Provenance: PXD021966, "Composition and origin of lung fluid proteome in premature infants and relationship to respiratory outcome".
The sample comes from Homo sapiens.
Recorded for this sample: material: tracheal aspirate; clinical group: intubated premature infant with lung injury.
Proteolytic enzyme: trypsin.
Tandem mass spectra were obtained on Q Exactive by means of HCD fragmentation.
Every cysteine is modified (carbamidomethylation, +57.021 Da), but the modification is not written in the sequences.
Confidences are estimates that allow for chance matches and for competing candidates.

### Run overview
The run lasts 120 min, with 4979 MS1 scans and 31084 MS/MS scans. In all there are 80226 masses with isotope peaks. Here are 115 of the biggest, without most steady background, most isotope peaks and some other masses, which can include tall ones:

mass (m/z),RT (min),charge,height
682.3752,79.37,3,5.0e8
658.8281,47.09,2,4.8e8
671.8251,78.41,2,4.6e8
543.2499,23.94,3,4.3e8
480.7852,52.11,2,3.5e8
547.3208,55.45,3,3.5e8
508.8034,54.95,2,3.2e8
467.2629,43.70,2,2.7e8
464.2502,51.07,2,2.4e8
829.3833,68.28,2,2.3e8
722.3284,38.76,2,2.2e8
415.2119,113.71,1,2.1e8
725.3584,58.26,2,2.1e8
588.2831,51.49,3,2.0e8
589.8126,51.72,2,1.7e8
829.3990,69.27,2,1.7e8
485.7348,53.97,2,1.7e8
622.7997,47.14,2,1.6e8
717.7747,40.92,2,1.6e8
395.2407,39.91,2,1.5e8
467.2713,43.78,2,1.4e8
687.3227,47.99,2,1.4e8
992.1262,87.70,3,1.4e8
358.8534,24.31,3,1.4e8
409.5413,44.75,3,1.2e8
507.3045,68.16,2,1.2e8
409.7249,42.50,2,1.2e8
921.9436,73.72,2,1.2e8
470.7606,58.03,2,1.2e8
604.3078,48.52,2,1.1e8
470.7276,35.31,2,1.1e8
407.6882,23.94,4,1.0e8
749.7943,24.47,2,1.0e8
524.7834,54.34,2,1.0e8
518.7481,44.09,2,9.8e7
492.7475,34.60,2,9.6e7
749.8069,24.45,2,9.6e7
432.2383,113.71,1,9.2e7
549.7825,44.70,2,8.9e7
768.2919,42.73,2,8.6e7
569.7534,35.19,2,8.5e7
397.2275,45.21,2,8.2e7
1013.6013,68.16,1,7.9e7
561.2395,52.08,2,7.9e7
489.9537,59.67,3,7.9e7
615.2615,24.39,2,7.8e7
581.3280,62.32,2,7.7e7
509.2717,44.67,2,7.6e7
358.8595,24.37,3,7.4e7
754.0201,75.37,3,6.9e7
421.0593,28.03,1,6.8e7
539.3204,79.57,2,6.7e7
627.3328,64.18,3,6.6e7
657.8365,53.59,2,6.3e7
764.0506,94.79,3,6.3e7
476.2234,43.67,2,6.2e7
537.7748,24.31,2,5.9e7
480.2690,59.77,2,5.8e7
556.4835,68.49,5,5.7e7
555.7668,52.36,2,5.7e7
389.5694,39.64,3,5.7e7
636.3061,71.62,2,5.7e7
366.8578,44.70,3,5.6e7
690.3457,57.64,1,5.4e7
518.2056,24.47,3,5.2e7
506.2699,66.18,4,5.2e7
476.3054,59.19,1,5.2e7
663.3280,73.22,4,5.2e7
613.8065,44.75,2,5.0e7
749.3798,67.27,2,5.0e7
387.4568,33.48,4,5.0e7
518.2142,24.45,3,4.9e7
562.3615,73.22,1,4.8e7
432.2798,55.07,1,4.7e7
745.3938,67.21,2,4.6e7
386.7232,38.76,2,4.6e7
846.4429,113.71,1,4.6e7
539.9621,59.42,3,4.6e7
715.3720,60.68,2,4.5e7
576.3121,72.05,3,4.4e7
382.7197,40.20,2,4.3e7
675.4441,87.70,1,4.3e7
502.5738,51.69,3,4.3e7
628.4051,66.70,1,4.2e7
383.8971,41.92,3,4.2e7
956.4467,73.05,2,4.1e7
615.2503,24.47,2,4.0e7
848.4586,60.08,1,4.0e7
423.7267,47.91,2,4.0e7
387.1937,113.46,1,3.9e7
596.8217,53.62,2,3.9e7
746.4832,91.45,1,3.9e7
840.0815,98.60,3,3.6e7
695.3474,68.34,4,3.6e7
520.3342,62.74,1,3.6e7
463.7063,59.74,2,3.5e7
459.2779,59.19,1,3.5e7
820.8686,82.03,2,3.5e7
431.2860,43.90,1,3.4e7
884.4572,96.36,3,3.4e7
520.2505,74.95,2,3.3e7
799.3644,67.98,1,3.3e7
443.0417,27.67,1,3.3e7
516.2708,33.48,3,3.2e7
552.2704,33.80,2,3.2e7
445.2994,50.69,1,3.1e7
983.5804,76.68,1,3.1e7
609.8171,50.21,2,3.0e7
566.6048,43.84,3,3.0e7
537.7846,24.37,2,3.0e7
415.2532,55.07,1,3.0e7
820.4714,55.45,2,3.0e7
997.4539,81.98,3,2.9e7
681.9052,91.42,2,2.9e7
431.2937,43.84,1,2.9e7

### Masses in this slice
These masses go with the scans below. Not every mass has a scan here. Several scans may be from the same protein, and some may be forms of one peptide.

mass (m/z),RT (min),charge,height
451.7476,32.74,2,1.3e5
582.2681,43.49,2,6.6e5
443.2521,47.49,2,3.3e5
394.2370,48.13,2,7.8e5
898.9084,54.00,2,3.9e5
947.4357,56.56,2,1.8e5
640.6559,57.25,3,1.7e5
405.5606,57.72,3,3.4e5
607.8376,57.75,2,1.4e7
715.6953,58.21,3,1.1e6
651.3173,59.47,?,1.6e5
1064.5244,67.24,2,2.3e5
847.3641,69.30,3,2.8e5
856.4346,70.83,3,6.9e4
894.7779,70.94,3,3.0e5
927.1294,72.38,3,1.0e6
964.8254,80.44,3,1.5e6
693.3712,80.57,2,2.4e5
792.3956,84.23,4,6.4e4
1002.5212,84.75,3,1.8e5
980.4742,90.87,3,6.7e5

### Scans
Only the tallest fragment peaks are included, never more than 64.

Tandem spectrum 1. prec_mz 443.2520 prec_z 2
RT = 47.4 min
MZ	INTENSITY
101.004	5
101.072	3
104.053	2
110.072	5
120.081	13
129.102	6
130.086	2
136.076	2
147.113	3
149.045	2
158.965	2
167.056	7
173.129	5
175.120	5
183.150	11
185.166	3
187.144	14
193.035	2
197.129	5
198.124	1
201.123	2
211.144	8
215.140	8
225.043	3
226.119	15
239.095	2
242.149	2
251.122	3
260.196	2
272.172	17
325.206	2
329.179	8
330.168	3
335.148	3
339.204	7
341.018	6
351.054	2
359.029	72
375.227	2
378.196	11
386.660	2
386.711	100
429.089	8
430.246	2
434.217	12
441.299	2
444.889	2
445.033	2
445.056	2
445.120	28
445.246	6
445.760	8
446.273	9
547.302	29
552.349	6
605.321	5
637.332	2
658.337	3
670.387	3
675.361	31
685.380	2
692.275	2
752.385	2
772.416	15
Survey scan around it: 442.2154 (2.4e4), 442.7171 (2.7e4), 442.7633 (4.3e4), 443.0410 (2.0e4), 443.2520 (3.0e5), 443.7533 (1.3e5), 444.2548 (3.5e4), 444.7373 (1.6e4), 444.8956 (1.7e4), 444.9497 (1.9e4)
Assigned peaks: 101.072 immonium Q; 175.120 y1; 183.150 a2; 198.124 int. PQ-CO; 211.144 b2; 226.119 int. PQ; 242.149 int. QL; 335.148 y2; 339.204 b3; 378.196 y6-NH3++; 386.711 y6++; 434.217 y3; 547.302 y4; 658.337 y5-NH3; 675.361 y5; 772.416 y6
Likeliest peptide: LPQLVCR
Estimated confidence: 99%
From: Pulmonary surfactant-associated protein B (SFTPB, P07988)

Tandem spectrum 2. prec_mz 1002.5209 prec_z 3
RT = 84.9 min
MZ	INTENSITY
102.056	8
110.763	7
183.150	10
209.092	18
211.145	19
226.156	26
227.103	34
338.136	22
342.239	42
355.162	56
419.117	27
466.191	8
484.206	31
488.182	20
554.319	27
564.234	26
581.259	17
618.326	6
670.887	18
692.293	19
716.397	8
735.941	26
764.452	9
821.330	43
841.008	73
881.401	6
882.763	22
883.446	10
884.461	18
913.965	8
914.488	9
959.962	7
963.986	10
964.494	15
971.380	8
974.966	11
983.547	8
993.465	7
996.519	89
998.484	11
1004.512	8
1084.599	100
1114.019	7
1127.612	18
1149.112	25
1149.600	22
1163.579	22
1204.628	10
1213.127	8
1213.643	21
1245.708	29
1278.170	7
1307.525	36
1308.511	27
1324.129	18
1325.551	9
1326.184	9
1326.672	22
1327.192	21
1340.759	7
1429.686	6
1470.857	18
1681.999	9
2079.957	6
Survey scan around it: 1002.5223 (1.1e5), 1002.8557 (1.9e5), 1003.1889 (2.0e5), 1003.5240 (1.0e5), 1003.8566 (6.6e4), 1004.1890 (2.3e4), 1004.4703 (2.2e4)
Assigned peaks: 102.056 immonium E; 183.150 int. PL-CO; 209.092 b2-NH3; 211.145 int. PL; 226.156 int. PK; 227.103 int. PE; 338.136 b3-NH3; 342.239 y3; 355.162 b3; 484.206 int. EPEQ; 488.182 int. PGMSD; 554.319 y5; 564.234 b5-NH3; 581.259 b5; 692.293 b6-NH3; 735.941 y13++; 764.452 y7; 821.330 b7-NH3; 841.008 y15++; 884.461 y24+++; 996.519 precursor-H2O+++; 1084.599 y20++; 1149.112 y21++; 1204.628 y22-NH3++; 1213.127 y22++; 1245.708 y11; 1307.525 b12-H2O; 1308.511 b12-NH3; 1324.129 b24-NH3++; 1325.551 b12; 1326.184 y24++; 1470.857 y13
Likeliest peptide: QPEPEQEPGMSDPLPKPLRDPLPDPLL
Estimated confidence: 90%
From: Pulmonary surfactant-associated protein B (SFTPB, P07988)

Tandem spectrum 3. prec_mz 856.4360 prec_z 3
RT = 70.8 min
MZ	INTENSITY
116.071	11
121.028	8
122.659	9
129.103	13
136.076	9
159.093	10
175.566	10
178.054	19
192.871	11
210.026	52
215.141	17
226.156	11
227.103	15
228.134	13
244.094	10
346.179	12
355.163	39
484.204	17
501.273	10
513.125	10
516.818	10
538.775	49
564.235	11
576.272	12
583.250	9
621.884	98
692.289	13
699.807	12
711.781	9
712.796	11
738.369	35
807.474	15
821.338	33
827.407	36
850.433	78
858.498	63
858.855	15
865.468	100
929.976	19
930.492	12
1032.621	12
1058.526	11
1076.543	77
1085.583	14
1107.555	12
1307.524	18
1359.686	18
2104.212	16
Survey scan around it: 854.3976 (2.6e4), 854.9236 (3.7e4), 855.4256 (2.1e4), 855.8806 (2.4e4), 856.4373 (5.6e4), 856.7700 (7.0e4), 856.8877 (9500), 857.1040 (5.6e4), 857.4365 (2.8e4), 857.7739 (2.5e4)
Compared with scan 2, the neutral mass is about 438.25 Da lighter. The peaks in common include that scan's b3. Moved by the same mass, divided by the ion's charge: scan 2's y13 to 1032.621 (y9 here), y13++ to 516.818 (y9++ here), y15++ to 621.884 (y11++ here), y20++ to 865.468 (y16++ here).
Assigned peaks: 116.071 y1; 226.156 int. PK; 227.103 int. PE; 355.163 b3; 484.204 int. EPEQ; 516.818 y9++; 564.235 b5-NH3; 621.884 y11++; 692.289 b6-NH3; 807.474 y7; 821.338 b7-NH3; 850.433 precursor-H2O+++; 865.468 y16++; 1032.621 y9; 1058.526 y19++; 1307.524 b12-H2O
Likeliest peptide: QPEPEQEPGMSDPLPKPLRDPLP
Estimated confidence: 90%
From: Pulmonary surfactant-associated protein B (SFTPB, P07988)

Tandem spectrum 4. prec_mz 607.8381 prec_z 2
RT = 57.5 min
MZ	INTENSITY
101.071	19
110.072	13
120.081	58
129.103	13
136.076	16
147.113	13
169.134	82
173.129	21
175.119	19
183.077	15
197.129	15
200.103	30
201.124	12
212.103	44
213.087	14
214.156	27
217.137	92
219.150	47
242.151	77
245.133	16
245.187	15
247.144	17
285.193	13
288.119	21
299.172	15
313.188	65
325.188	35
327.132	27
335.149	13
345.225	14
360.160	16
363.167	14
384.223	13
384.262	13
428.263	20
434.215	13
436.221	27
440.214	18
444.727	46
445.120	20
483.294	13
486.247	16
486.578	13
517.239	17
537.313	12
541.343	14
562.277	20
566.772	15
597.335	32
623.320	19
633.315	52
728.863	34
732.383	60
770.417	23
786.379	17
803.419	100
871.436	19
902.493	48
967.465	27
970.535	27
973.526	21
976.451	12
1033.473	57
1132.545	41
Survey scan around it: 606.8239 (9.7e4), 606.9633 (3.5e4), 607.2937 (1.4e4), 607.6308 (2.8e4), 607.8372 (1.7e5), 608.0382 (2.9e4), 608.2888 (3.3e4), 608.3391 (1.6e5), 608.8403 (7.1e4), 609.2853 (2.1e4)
Assigned peaks: 101.071 a2; 175.119 y1; 214.156 a3; 242.151 b3; 285.193 a4; 299.172 int. VAQ; 313.188 b4; 335.149 y2; 434.215 y3; 483.294 b6; 562.277 y4; 633.315 y5; 732.383 y6; 803.419 y7; 902.493 y8; 973.526 y9
Likeliest peptide: GALAVAVAQVCR
Estimated confidence: 99%
From: Pulmonary surfactant-associated protein B (SFTPB, P07988)

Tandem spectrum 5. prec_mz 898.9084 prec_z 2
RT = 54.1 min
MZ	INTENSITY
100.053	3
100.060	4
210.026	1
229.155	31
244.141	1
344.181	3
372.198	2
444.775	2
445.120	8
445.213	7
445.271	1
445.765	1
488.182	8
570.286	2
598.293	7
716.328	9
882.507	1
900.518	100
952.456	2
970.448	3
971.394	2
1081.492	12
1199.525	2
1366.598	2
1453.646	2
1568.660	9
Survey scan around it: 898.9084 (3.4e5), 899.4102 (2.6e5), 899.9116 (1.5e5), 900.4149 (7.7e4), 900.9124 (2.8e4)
Assigned peaks: 229.155 y2; 244.141 b2; 344.181 y3; 372.198 b3; 488.182 int. PGMSD; 598.293 b5; 716.328 y7; 952.456 b8; 1081.492 b9; 1199.525 y11; 1366.598 b12; 1453.646 b13; 1568.660 b14
Likeliest peptide: SRQPEPEQEPGMSDPL
Estimated confidence: 99%
From: Pulmonary surfactant-associated protein B (SFTPB, P07988)

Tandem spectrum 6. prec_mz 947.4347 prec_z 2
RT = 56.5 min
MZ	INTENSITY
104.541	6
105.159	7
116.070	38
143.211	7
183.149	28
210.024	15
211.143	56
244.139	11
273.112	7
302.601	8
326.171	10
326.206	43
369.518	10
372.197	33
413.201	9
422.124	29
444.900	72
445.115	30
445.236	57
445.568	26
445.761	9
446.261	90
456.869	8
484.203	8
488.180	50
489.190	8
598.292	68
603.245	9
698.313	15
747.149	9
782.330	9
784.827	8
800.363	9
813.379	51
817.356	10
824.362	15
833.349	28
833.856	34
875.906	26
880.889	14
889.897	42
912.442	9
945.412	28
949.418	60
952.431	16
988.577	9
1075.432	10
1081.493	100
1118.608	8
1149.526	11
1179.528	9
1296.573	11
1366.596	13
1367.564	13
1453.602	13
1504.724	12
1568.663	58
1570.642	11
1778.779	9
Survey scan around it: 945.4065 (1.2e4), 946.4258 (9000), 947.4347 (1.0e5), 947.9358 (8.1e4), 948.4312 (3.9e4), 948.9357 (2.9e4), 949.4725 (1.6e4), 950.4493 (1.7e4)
Against scan 5, the neutral mass is about 97.05 Da heavier. The peaks in common include that scan's b2, b3, b5, b9, b12 and b14. Shifted by that mass: that scan's y2 to 326.206 (y3 here), y7 to 813.379 (y8 here), y11 to 1296.573 (y12 here).
Assigned peaks: 116.070 y1; 211.143 y2-H2O; 244.139 b2; 326.171 int. DPL; 326.206 y3; 372.197 b3; 413.201 int. SDPL; 484.203 int. EPEQ; 488.180 int. PGMSD; 598.292 b5; 698.313 y7-H2O; 784.827 b14++; 813.379 y8; 824.362 b15-H2O++; 833.349 b15++; 833.856 b15++ isotope; 880.889 b16-H2O++; 889.897 b16++; 952.431 b8; 1081.493 b9; 1296.573 y12; 1366.596 b12; 1568.663 b14; 1778.779 b16
Likeliest peptide: SRQPEPEQEPGMSDPLP
Estimated confidence: 99%
From: Pulmonary surfactant-associated protein B (SFTPB, P07988)

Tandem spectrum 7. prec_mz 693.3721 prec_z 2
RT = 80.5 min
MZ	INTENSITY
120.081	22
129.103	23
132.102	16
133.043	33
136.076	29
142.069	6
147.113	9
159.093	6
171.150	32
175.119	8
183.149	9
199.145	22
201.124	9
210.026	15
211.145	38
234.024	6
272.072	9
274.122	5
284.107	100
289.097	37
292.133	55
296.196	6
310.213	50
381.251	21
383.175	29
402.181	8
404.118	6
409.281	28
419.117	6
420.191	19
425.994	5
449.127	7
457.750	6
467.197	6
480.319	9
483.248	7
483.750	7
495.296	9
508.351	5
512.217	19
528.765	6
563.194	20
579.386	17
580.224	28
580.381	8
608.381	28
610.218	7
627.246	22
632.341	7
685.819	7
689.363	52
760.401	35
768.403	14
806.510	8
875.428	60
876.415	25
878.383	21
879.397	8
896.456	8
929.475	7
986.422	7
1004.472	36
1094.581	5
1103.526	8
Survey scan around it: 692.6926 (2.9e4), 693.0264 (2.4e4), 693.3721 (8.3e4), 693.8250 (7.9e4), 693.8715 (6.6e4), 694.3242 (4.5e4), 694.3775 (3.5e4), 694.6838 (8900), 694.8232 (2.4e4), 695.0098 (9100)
Assigned peaks: 132.102 y1; 133.043 immonium C(cam); 171.150 a2; 199.145 b2; 274.122 y2-H2O; 292.133 y2; 296.196 b3; 310.213 int. VPL; 381.251 int. PLVA; 402.181 y3-H2O; 409.281 b4; 420.191 y3; 449.127 int. CQC; 495.296 int. PLVAGG; 508.351 b5; 563.194 y4-NH3; 579.386 b6; 580.224 y4; 806.510 b9; 878.383 y8; 1094.581 b11
Likeliest peptide: VVPLVAGGICQCL
Estimated confidence: 99%
From: Pulmonary surfactant-associated protein B (SFTPB, P07988)

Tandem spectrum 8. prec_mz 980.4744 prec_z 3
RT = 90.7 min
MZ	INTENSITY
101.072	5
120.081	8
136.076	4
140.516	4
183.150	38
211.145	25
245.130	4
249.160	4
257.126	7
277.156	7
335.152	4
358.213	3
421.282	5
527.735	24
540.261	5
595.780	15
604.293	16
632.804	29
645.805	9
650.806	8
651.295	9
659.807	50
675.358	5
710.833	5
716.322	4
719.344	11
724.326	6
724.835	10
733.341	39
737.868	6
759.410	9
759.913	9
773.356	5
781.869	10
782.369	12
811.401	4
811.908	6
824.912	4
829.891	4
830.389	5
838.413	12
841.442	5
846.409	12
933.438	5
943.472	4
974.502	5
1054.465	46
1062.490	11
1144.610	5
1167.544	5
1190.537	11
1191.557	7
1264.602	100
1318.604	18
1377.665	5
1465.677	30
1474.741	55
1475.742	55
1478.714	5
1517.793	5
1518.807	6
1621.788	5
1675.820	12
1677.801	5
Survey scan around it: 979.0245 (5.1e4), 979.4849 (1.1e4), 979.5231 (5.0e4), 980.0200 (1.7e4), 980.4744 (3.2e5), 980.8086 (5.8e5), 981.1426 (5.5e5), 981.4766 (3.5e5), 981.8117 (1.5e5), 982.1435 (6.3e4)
Assigned peaks: 101.072 immonium Q; 120.081 immonium F; 136.076 immonium Y; 183.150 int. PI-CO; 211.145 int. PI; 245.130 int. FP; 257.126 int. QQ; 335.152 y2; 358.213 int. FPI; 421.282 int. PIPL; 527.735 y7++; 595.780 b11++; 632.804 y9++; 650.806 b12-H2O++; 651.295 b12-NH3++; 659.807 b12++; 724.326 b13-H2O++; 724.835 b13-NH3++; 733.341 b7; 737.868 y11++; 773.356 b14-NH3++; 781.869 b14++; 782.369 b14++ isotope; 811.401 y12++; 811.908 y12++ isotope; 829.891 b15-NH3++; 830.389 b15-NH3++ isotope; 838.413 b15++; 846.409 b8; 933.438 b9; 943.472 b17++; 1054.465 y7; 1062.490 b10; 1167.544 y8; 1190.537 b11; 1264.602 y9; 1318.604 b12; 1377.665 y10; 1465.677 b13; 1474.741 y11; 1475.742 y11 isotope; 1621.788 y12; 1675.820 b15
Likeliest peptide: PGPHTQDLSEQQFPIPLPYCWLCR
Estimated confidence: 99%
From: Pulmonary surfactant-associated protein B (SFTPB, P07988)

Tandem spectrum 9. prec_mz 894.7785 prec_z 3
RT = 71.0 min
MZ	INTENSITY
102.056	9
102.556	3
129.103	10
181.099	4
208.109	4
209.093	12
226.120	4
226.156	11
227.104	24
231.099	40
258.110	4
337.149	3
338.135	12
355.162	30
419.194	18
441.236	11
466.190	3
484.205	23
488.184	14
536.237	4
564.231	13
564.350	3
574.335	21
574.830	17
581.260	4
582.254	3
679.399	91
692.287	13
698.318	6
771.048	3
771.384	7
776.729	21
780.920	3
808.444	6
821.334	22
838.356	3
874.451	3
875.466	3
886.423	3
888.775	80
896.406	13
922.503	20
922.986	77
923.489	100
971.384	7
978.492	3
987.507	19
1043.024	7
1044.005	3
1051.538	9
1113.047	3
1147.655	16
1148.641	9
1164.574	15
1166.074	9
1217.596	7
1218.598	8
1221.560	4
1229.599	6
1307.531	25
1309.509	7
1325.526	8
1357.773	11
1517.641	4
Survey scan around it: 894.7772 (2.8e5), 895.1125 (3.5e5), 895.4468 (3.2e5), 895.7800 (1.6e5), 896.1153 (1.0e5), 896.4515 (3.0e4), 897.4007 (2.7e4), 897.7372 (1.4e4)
Compared with scan 3, this peptide measures about 115.03 Da heavier. Shared peaks include that scan's b3. Shifted by that mass, divided by the ion's charge: scan 3's y1 to 231.099 (y2 here), y7 to 922.503 (y8 here), y9 to 1147.655 (y10 here), y9++ to 574.335 (y10++ here), y11++ to 679.399 (y12++ here).
Assigned peaks: 102.056 immonium E; 208.109 b2-H2O; 209.093 b2-NH3; 226.120 b2; 226.156 int. PK; 227.104 int. PE; 231.099 y2; 258.110 int. EQ; 337.149 b3-H2O; 338.135 b3-NH3; 355.162 b3; 441.236 y4; 484.205 int. EPEQ; 488.184 int. PGMSD; 564.231 b5-NH3; 574.335 y10++; 581.260 b5; 679.399 y12++; 692.287 b6-NH3; 776.729 y21+++; 821.334 b7-NH3; 838.356 b7; 874.451 y16++; 888.775 precursor-H2O+++; 922.503 y8; 922.986 y17++; 923.489 y17++ isotope; 978.492 y18-H2O++; 987.507 y18++; 1043.024 y19-NH3++; 1051.538 y19++; 1113.047 b20-NH3++; 1147.655 y10; 1164.574 y21++; 1307.531 b12-H2O; 1325.526 b12; 1357.773 y12
Likeliest peptide: QPEPEQEPGMSDPLPKPLRDPLPD
Estimated confidence: 90%
From: Pulmonary surfactant-associated protein B (SFTPB, P07988)

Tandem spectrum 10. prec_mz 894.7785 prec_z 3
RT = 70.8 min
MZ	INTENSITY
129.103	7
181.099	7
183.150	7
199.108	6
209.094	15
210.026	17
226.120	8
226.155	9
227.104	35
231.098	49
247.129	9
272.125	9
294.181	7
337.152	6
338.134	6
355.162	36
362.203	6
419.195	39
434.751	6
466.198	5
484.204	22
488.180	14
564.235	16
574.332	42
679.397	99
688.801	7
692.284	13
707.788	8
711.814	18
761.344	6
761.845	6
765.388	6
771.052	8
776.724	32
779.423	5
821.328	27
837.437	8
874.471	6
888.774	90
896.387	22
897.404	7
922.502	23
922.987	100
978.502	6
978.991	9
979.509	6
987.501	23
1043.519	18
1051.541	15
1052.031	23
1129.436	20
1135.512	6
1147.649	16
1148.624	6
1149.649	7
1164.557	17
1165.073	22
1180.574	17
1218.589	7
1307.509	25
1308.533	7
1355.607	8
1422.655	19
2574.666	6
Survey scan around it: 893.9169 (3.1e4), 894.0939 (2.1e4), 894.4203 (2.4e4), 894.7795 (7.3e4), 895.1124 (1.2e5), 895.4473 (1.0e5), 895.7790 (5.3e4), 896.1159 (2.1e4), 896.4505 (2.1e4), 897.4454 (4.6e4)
Same precursor as scan 9 and at about the same time. Shared peaks include scan 9's y10, y10++, y12++, y16++, y17++, y18++, y19++ and y21+++.
Assigned peaks: 199.108 int. PE-CO; 209.094 b2-NH3; 226.120 b2; 226.155 int. PK; 227.104 int. PE; 231.098 y2; 337.152 b3-H2O; 338.134 b3-NH3; 355.162 b3; 484.204 int. EPEQ; 488.180 int. PGMSD; 564.235 b5-NH3; 574.332 y10++; 679.397 y12++; 692.284 b6-NH3; 776.724 y21+++; 821.328 b7-NH3; 837.437 y15-NH3++; 874.471 y16++; 888.774 precursor-H2O+++; 922.502 y8; 922.987 y17++; 978.502 y18-H2O++; 978.991 y18-NH3++; 987.501 y18++; 1051.541 y19++; 1147.649 y10; 1307.509 b12-H2O
Likeliest peptide: QPEPEQEPGMSDPLPKPLRDPLPD
Estimated confidence: 90%
From: Pulmonary surfactant-associated protein B (SFTPB, P07988)

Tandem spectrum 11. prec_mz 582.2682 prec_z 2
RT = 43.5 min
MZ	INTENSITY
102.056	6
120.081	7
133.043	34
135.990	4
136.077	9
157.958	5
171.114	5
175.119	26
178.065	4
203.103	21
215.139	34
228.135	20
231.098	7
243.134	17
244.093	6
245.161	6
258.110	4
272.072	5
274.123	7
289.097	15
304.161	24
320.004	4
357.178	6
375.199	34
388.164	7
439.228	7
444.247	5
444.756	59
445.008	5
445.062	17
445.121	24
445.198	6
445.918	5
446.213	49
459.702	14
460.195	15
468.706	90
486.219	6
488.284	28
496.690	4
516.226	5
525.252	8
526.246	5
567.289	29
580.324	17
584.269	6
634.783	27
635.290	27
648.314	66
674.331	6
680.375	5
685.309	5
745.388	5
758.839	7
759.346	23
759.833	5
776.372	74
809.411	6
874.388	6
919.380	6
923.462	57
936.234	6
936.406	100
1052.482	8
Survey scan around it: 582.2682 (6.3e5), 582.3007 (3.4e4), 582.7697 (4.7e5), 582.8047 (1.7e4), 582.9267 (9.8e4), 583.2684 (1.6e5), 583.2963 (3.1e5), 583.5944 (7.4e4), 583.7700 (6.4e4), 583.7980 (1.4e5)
Assigned peaks: 102.056 immonium E; 133.043 immonium C(cam); 171.114 int. GI; 175.119 y1; 228.135 b3; 274.123 int. IC; 289.097 int. CQ; 304.161 y2; 375.199 y3; 388.164 b4; 459.702 y7-H2O++; 460.195 y7-NH3++; 468.706 y7++; 488.284 y4; 516.226 b5; 525.252 y8++; 648.314 y5; 759.346 y6-NH3; 776.372 y6; 919.380 y7-NH3; 936.406 y7
Likeliest peptide: GGICQCLAER
Estimated confidence: 99%
From: Pulmonary surfactant-associated protein B (SFTPB, P07988)

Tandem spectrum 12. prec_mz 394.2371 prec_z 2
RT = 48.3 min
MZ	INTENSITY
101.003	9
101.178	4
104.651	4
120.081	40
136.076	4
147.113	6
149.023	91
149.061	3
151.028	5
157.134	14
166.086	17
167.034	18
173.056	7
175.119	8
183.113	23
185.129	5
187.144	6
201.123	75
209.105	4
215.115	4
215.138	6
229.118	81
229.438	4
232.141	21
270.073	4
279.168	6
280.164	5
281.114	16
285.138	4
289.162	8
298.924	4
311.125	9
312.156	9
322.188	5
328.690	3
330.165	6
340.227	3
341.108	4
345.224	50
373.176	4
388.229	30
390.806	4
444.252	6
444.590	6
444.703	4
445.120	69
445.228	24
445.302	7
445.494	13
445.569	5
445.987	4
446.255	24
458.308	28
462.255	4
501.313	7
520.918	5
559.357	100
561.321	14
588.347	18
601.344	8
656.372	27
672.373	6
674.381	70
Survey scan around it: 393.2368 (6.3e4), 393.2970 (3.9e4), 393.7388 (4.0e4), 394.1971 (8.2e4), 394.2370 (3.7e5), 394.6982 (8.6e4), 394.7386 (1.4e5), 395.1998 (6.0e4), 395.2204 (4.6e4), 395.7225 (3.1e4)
Assigned peaks: 175.119 y1; 187.144 int. TL-CO; 201.123 a2; 215.115 y2-NH3; 215.138 int. TL; 229.118 b2; 232.141 y2; 312.156 b3-H2O; 328.690 y6-H2O++; 330.165 b3; 345.224 y3; 458.308 y4; 559.357 y5; 656.372 y6-H2O; 674.381 y6
Likeliest peptide: LDTLLGR
Estimated confidence: 99%
From: Pulmonary surfactant-associated protein B (SFTPB, P07988)

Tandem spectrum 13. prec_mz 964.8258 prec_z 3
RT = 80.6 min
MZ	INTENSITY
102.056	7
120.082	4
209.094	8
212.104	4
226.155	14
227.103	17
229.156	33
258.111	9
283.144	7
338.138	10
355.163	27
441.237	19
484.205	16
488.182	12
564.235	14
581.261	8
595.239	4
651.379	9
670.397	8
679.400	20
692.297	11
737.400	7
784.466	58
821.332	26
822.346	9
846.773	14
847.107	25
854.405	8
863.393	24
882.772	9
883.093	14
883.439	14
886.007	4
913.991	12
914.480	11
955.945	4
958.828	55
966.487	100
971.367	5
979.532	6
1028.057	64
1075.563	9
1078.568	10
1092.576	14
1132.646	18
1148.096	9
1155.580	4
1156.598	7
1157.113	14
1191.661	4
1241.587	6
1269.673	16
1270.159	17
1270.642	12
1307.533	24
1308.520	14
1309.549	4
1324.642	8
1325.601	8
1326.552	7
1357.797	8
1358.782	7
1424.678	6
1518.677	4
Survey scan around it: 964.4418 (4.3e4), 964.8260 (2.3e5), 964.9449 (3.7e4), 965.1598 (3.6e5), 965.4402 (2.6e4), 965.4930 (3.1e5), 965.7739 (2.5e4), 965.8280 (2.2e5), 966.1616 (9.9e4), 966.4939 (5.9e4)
Against scan 2, this peptide measures about 113.09 Da lighter. The peaks in common include that scan's b3 and b5. Moved by the same mass: that scan's y3 to 229.156 (y2 here), y5 to 441.237 (y4 here), y7 to 651.379 (y6 here), y11 to 1132.646 (y10 here), y13 to 1357.797 (y12 here).
Assigned peaks: 102.056 immonium E; 209.094 b2-NH3; 226.155 int. PK; 227.103 int. PE; 229.156 y2; 258.111 int. EQ; 338.138 b3-NH3; 355.163 b3; 441.237 y4; 484.205 int. EPEQ; 488.182 int. PGMSD; 564.235 b5-NH3; 581.261 b5; 651.379 y6; 670.397 y12-H2O++; 679.400 y12++; 692.297 b6-NH3; 784.466 y14++; 821.332 b7-NH3; 846.773 y23+++; 847.107 y23+++ isotope; 958.828 precursor-H2O+++; 979.532 y18++; 1028.057 y19++; 1092.576 y20++; 1132.646 y10; 1148.096 y21-NH3++; 1156.598 y21++; 1269.673 y23++; 1307.533 b12-H2O; 1308.520 b12-NH3; 1357.797 y12
Likeliest peptide: QPEPEQEPGMSDPLPKPLRDPLPDPL
Estimated confidence: 90%
From: Pulmonary surfactant-associated protein B (SFTPB, P07988)

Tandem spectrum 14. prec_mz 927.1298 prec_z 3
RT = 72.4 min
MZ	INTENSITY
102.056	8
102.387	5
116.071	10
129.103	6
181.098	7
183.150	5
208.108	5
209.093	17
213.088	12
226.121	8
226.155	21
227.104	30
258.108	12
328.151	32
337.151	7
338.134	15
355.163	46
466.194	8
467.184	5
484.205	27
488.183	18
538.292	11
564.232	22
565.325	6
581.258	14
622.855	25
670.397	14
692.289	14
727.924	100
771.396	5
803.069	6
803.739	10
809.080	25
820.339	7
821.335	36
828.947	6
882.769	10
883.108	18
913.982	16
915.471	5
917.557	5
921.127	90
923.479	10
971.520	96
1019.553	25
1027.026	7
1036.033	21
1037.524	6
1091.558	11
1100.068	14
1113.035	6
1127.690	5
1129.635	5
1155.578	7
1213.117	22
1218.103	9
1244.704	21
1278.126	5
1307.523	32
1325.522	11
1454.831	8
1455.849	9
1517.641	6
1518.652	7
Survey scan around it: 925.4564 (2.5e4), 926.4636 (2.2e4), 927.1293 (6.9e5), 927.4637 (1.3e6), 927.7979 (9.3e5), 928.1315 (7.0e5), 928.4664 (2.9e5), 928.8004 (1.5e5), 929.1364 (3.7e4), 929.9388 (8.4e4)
Compared with scan 9, this peptide measures about 97.05 Da heavier. The peaks in common include that scan's b2, b3, b5 and b12. Shifted by that mass, divided by the ion's charge: scan 9's y2 to 328.151 (y3 here), y4 to 538.292 (y5 here), y8 to 1019.553 (y9 here), y10 to 1244.704 (y11 here), y10++ to 622.855 (y11++ here).
Assigned peaks: 102.056 immonium E; 116.071 y1; 208.108 b2-H2O; 209.093 b2-NH3; 213.088 y2-H2O; 226.121 b2; 226.155 int. PK; 227.104 int. PE; 258.108 int. EQ; 328.151 y3; 337.151 b3-H2O; 338.134 b3-NH3; 355.163 b3; 484.205 int. EPEQ; 488.183 int. PGMSD; 538.292 y5; 564.232 b5-NH3; 565.325 y10-H2O++; 581.258 b5; 622.855 y11++; 670.397 y12-H2O++; 692.289 b6-NH3; 727.924 y13++; 809.080 y22+++; 820.339 b7-H2O; 821.335 b7-NH3; 828.947 y15++; 913.982 y17-H2O++; 921.127 precursor-H2O+++; 971.520 y18++; 1019.553 y9; 1027.026 y19-H2O++; 1036.033 y19++; 1091.558 y20-NH3++; 1100.068 y20++; 1113.035 b20-NH3++; 1129.635 y10-H2O; 1155.578 y21-H2O++; 1213.117 y22++; 1218.103 b22-NH3++; 1244.704 y11; 1307.523 b12-H2O; 1325.522 b12; 1454.831 y13; 1517.641 b14-H2O; 1518.652 b14-NH3
Likeliest peptide: QPEPEQEPGMSDPLPKPLRDPLPDP
Estimated confidence: 98%
From: Pulmonary surfactant-associated protein B (SFTPB, P07988)

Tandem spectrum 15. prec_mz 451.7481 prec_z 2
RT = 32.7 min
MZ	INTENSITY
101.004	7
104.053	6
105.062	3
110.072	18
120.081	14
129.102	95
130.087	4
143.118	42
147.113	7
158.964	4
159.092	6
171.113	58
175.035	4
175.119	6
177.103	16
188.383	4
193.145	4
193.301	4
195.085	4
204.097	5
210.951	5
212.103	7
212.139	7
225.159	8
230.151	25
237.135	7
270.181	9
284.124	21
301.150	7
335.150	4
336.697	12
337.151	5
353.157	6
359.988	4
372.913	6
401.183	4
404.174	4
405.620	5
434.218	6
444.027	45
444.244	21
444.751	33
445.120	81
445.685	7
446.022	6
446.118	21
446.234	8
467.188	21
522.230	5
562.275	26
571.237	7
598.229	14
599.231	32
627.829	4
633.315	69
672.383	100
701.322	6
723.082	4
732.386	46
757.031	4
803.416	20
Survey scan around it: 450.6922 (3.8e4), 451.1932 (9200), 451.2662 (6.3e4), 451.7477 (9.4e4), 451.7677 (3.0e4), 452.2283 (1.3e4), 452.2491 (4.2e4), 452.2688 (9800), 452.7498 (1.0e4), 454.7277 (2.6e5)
Compared with scan 4, the neutral mass is about 312.18 Da lighter. Shared peaks include that scan's y1, y2, y3, y4, y5, y6 and y7. Shifted by that mass: scan 4's b6 to 171.113 (b2 here).
Assigned peaks: 143.118 a2; 171.113 b2; 175.119 y1; 270.181 b3; 335.150 y2; 434.218 y3; 562.275 y4; 633.315 y5; 732.386 y6; 803.416 y7
Likeliest peptide: VAVAQVCR
Estimated confidence: 99%
From: Pulmonary surfactant-associated protein B (SFTPB, P07988)

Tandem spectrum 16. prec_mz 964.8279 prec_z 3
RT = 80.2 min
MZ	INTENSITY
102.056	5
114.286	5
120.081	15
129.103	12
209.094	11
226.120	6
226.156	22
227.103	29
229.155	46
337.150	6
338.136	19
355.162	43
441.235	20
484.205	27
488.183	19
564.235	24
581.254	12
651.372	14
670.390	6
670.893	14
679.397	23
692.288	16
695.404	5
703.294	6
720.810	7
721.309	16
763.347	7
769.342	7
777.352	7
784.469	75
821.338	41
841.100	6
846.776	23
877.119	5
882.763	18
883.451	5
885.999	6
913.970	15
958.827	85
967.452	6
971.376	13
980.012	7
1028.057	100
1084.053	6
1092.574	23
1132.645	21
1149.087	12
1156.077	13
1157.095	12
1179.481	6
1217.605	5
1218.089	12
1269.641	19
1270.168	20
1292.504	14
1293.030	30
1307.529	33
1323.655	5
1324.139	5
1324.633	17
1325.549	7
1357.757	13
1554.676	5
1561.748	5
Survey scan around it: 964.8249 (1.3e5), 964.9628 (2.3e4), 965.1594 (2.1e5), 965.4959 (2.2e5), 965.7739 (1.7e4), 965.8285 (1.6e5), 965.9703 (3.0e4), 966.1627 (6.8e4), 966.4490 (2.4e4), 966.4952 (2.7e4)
Same precursor as scan 13 and at about the same time. Recurring here: scan 13's y4, y6, y10, y12++, y14++, y19++, y20++ and y23+++.
Assigned peaks: 102.056 immonium E; 209.094 b2-NH3; 226.120 b2; 226.156 int. PK; 227.103 int. PE; 229.155 y2; 337.150 b3-H2O; 338.136 b3-NH3; 355.162 b3; 441.235 y4; 484.205 int. EPEQ; 488.183 int. PGMSD; 564.235 b5-NH3; 581.254 b5; 651.372 y6; 670.390 y12-H2O++; 670.893 y12-NH3++; 679.397 y12++; 692.288 b6-NH3; 784.469 y14++; 821.338 b7-NH3; 846.776 y23+++; 958.827 precursor-H2O+++; 1028.057 y19++; 1084.053 y20-NH3++; 1092.574 y20++; 1132.645 y10; 1217.605 b22-H2O++; 1218.089 b22-NH3++; 1269.641 y23++; 1307.529 b12-H2O; 1323.655 b24-H2O++; 1324.139 b24-NH3++; 1325.549 b12
Likeliest peptide: QPEPEQEPGMSDPLPKPLRDPLPDPL
Estimated confidence: 90%
From: Pulmonary surfactant-associated protein B (SFTPB, P07988)

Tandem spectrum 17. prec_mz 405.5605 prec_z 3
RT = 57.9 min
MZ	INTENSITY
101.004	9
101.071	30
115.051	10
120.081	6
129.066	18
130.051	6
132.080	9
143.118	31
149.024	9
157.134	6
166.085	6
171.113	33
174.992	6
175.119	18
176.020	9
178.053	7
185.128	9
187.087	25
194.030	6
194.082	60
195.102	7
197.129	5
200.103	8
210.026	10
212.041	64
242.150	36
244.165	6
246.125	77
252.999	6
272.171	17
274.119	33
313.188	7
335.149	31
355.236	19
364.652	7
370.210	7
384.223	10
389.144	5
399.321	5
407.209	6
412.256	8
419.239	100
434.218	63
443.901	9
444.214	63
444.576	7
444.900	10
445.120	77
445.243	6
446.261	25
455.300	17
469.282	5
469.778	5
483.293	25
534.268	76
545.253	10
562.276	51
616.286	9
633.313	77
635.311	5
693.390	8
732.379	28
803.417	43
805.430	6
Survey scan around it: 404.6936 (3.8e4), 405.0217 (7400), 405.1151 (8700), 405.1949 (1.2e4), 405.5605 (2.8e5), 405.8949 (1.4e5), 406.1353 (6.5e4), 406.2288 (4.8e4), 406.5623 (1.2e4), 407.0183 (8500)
The same neutral mass as scan 4, in a different charge state and at about the same time. Shared peaks include scan 4's b6, y1, y2, y3, y4, y5, y6 and y7.
Assigned peaks: 101.071 a2; 129.066 b2; 175.119 y1; 242.150 b3; 313.188 b4; 335.149 y2; 355.236 int. ALAV; 370.210 int. AVAQ; 412.256 b5; 434.218 y3; 455.300 a6; 483.293 b6; 545.253 y4-NH3; 562.276 y4; 616.286 y5-NH3; 633.313 y5; 732.379 y6; 803.417 y7
Likeliest peptide: GALAVAVAQVCR
Estimated confidence: 99%
From: Pulmonary surfactant-associated protein B (SFTPB, P07988)

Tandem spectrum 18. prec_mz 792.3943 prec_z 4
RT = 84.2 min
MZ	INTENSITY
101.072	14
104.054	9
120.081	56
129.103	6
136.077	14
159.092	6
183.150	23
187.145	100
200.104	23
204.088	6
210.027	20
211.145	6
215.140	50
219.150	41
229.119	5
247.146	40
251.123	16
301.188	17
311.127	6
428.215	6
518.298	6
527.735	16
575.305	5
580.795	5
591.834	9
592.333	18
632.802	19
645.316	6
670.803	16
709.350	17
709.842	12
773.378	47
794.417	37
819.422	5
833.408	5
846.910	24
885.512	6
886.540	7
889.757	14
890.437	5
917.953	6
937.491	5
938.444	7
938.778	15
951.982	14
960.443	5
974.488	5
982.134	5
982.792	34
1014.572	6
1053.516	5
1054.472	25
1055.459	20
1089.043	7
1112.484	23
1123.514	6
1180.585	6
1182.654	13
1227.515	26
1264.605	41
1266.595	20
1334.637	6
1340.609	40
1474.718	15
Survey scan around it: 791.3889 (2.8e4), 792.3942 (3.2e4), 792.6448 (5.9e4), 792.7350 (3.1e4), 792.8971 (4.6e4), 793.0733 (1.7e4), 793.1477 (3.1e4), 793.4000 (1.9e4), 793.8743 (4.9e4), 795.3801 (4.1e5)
Compared with scan 8, this peptide measures about 227.15 Da heavier. The peaks in common include that scan's y7, y7++, y9 and y9++. Moved by the same mass, divided by the ion's charge: scan 8's b11++ to 709.350 (b13++ here), b12++ to 773.378 (b14++ here), b15++ to 951.982 (b17++ here).
Assigned peaks: 101.072 immonium Q; 120.081 immonium F; 136.077 immonium Y; 159.092 immonium W; 527.735 y7++; 580.795 b11++; 632.802 y9++; 645.316 b12++; 709.350 b13++; 773.378 b14++; 846.910 b15++; 951.982 b17++; 1054.472 y7; 1264.605 y9
Likeliest peptide: ARPGPHTQDLSEQQFPIPLPYCWLCR
Estimated confidence: 90%
From: Pulmonary surfactant-associated protein B (SFTPB, P07988)

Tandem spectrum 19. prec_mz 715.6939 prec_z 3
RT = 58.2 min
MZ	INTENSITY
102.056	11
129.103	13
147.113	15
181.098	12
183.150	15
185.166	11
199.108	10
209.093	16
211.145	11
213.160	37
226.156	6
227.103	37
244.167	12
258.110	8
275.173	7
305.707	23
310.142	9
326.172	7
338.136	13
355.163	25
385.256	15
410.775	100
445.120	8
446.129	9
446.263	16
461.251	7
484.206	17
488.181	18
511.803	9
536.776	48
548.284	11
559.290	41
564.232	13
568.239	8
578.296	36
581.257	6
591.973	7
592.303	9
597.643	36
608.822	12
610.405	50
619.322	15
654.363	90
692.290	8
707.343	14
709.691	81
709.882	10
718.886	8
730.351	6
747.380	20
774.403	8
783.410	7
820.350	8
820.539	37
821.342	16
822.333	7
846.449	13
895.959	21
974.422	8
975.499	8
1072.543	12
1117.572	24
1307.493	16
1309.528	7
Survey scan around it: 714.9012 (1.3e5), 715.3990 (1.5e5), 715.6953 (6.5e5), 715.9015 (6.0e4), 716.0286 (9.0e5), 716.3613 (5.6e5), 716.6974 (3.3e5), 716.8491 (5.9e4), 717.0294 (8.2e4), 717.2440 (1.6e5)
Against scan 3, the neutral mass is about 422.23 Da lighter. The peaks in common include scan 3's b3. Moved by the same mass, divided by the ion's charge: scan 3's y7 to 385.256 (y3 here), y9 to 610.405 (y5 here), y9++ to 305.707 (y5++ here), y11++ to 410.775 (y7++ here), y16++ to 654.363 (y12++ here).
Assigned peaks: 102.056 immonium E; 183.150 int. PL-CO; 199.108 int. PE-CO; 209.093 b2-NH3; 211.145 int. PL; 226.156 int. PK; 227.103 int. PE; 258.110 int. EQ; 305.707 y5++; 326.172 int. DPL; 338.136 b3-NH3; 355.163 b3; 385.256 y3; 410.775 y7++; 484.206 int. EPEQ; 488.181 int. PGMSD; 511.803 y9++; 564.232 b5-NH3; 581.257 b5; 597.643 y16+++; 610.405 y5; 654.363 y12++; 692.290 b6-NH3; 709.691 precursor-H2O+++; 709.882 y13-H2O++; 718.886 y13++; 774.403 y14-NH3++; 820.350 b7-H2O; 820.539 y7; 821.342 b7-NH3; 895.959 y16++; 974.422 b9-H2O
Likeliest peptide: QPEPEQEPGMSDPLPKPLR
Estimated confidence: 90%
From: Pulmonary surfactant-associated protein B (SFTPB, P07988)

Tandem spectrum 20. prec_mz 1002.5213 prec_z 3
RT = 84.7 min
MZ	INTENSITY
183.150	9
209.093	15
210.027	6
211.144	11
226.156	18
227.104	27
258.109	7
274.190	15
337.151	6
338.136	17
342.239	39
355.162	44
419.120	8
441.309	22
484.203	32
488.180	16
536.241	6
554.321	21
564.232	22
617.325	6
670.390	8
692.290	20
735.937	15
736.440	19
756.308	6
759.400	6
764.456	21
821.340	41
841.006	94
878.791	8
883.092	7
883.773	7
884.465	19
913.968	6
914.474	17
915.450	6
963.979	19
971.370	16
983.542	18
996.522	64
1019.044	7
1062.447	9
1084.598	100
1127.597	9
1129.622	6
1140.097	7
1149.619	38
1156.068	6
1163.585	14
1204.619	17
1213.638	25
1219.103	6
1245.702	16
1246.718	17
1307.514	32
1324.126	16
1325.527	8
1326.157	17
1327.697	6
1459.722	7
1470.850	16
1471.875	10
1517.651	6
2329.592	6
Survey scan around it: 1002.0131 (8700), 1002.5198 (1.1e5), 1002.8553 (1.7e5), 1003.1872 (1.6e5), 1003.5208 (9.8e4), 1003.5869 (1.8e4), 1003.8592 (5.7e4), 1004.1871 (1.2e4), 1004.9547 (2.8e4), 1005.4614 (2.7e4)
Same precursor as scan 2 and at about the same time. Shared peaks include that scan's y5, y7, y11, y13, y13++, y15++, y20++ and y24+++.
Assigned peaks: 183.150 int. PL-CO; 209.093 b2-NH3; 211.144 int. PL; 226.156 int. PK; 227.104 int. PE; 258.109 int. EQ; 337.151 b3-H2O; 338.136 b3-NH3; 342.239 y3; 355.162 b3; 484.203 int. EPEQ; 488.180 int. PGMSD; 554.321 y5; 564.232 b5-NH3; 692.290 b6-NH3; 735.937 y13++; 736.440 y13++ isotope; 764.456 y7; 821.340 b7-NH3; 841.006 y15++; 884.465 y24+++; 996.522 precursor-H2O+++; 1084.598 y20++; 1140.097 y21-H2O++; 1204.619 y22-NH3++; 1245.702 y11; 1307.514 b12-H2O; 1324.126 b24-NH3++; 1325.527 b12; 1470.850 y13; 1517.651 b14-H2O
Likeliest peptide: QPEPEQEPGMSDPLPKPLRDPLPDPLL
Estimated confidence: 90%
From: Pulmonary surfactant-associated protein B (SFTPB, P07988)

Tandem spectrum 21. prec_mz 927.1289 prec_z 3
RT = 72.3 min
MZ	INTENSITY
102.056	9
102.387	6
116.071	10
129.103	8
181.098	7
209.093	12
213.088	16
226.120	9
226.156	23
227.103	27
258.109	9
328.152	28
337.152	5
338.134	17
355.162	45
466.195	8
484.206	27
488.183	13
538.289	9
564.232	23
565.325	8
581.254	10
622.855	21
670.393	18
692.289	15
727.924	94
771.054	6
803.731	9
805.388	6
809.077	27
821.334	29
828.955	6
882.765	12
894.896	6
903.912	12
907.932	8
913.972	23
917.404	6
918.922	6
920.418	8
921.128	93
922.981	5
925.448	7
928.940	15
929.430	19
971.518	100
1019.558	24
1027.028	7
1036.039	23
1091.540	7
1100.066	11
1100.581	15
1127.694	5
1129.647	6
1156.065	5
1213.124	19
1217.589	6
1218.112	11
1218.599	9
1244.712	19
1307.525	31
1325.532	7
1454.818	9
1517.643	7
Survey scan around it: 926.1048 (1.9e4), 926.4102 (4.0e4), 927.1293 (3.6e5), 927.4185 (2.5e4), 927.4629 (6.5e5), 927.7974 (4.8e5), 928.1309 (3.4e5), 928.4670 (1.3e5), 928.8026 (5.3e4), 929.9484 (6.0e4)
The same precursor as scan 14 and at about the same time. Shared peaks include that scan's y11++, y13++, y15++, y18++, y19++, y20++, y22++ and y22+++.
Assigned peaks: 102.056 immonium E; 116.071 y1; 209.093 b2-NH3; 213.088 y2-H2O; 226.120 b2; 226.156 int. PK; 227.103 int. PE; 258.109 int. EQ; 328.152 y3; 337.152 b3-H2O; 338.134 b3-NH3; 355.162 b3; 484.206 int. EPEQ; 488.183 int. PGMSD; 538.289 y5; 564.232 b5-NH3; 565.325 y10-H2O++; 581.254 b5; 622.855 y11++; 670.393 y12-H2O++; 692.289 b6-NH3; 727.924 y13++; 809.077 y22+++; 821.334 b7-NH3; 828.955 y15++; 913.972 y17-H2O++; 917.404 b8-H2O; 921.128 precursor-H2O+++; 922.981 y17++; 929.430 b17++; 971.518 y18++; 1019.558 y9; 1027.028 y19-H2O++; 1036.039 y19++; 1091.540 y20-NH3++; 1100.066 y20++; 1129.647 y10-H2O; 1156.065 y21-NH3++; 1213.124 y22++; 1218.112 b22-NH3++; 1244.712 y11; 1307.525 b12-H2O; 1325.532 b12; 1517.643 b14-H2O
Likeliest peptide: QPEPEQEPGMSDPLPKPLRDPLPDP
Estimated confidence: 99%
From: Pulmonary surfactant-associated protein B (SFTPB, P07988)

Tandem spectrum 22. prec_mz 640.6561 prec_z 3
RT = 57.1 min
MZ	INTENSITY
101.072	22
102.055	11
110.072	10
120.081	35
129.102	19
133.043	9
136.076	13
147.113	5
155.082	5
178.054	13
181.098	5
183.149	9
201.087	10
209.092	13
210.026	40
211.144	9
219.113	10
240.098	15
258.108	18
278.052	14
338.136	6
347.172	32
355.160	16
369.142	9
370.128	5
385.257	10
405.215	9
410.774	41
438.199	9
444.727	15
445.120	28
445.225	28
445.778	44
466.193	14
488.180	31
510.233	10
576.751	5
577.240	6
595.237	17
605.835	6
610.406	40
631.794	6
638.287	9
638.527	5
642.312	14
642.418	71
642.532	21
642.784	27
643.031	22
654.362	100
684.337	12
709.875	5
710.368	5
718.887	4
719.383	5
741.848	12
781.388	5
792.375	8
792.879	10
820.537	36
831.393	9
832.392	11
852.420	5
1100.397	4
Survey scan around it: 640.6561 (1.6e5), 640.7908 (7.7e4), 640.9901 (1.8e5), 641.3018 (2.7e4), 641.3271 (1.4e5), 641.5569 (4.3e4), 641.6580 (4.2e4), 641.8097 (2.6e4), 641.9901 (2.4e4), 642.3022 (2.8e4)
Against scan 19, the neutral mass is about 225.11 Da lighter. The peaks in common include scan 19's y3, y5, y7, y7++, y12++ and y13++.
Assigned peaks: 101.072 immonium Q; 102.055 a1; 209.092 b2-H2O; 338.136 b3-H2O; 355.160 int. PEQ; 385.257 y3; 410.774 y7++; 466.193 b4-H2O; 488.180 int. PGMSD; 595.237 b5-H2O; 605.835 y11++; 610.406 y5; 654.362 y12++; 709.875 y13-H2O++; 710.368 y13-NH3++; 718.887 y13++; 719.383 y13++ isotope; 820.537 y7
Likeliest peptide: EPEQEPGMSDPLPKPLR
Estimated confidence: 90%
From: Pulmonary surfactant-associated protein B (SFTPB, P07988)

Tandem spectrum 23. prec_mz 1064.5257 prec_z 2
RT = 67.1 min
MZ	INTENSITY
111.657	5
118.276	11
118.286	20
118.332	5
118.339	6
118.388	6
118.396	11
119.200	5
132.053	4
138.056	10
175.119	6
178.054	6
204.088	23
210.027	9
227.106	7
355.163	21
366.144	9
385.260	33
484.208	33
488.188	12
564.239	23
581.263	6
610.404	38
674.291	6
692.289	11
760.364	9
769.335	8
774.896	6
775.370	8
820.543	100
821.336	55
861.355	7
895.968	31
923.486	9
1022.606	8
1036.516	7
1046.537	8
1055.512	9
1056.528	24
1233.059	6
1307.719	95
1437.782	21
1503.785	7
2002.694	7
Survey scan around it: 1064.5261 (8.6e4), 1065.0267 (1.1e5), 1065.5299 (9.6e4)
Compared with scan 19, the neutral mass is about 17.02 Da lighter. The peaks in common include scan 19's y3, y5, y7 and y16++. Shifted by that mass: scan 19's b5 to 564.239.
Assigned peaks: 175.119 y1; 227.106 int. PE; 355.163 int. PEQ; 385.260 y3; 484.208 int. EPEQ; 564.239 b5; 581.263 int. PEPEQ; 610.404 y5; 674.291 b6-H2O; 692.289 b6; 820.543 y7; 821.336 b7; 895.968 y16++; 1022.606 y9; 1055.512 precursor-H2O++; 1307.719 y12
Likeliest peptide: (pyro)-QPEPEQEPGMSDPLPKPLR
Estimated confidence: 99%
From: Pulmonary surfactant-associated protein B (SFTPB, P07988)

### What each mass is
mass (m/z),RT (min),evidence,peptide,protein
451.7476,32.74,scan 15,VAVAQVCR,SFTPB
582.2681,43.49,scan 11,GGICQCLAER,SFTPB
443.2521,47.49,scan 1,LPQLVCR,SFTPB
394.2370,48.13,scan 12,LDTLLGR,SFTPB
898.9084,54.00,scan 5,SRQPEPEQEPGMSDPL,SFTPB
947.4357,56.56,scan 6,SRQPEPEQEPGMSDPLP,SFTPB
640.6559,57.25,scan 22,EPEQEPGMSDPLPKPLR,SFTPB
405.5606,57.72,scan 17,GALAVAVAQVCR,SFTPB
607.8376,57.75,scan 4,GALAVAVAQVCR,SFTPB
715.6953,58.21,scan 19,QPEPEQEPGMSDPLPKPLR,SFTPB
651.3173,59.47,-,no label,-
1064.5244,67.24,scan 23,(pyro)-QPEPEQEPGMSDPLPKPLR,SFTPB
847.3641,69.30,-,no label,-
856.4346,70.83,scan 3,QPEPEQEPGMSDPLPKPLRDPLP,SFTPB
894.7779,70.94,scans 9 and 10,QPEPEQEPGMSDPLPKPLRDPLPD,SFTPB
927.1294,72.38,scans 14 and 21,QPEPEQEPGMSDPLPKPLRDPLPDP,SFTPB
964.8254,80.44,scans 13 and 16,QPEPEQEPGMSDPLPKPLRDPLPDPL,SFTPB
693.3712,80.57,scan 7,VVPLVAGGICQCL,SFTPB
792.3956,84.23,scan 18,ARPGPHTQDLSEQQFPIPLPYCWLCR,SFTPB
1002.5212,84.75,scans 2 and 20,QPEPEQEPGMSDPLPKPLRDPLPDPLL,SFTPB
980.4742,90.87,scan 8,PGPHTQDLSEQQFPIPLPYCWLCR,SFTPB

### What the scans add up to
- Scans 1, 2, 3, 4, 5, 6, 7, 8, 9, 10, 11, 12, 13, 14, 15, 16, 17, 18, 19, 20, 21, 22 and 23: 17 peptides of Pulmonary surfactant-associated protein B (SFTPB, P07988). These scans cover residues 145-173, 187-212, 225-252, 258-264 and 266-272 of its 381 residues.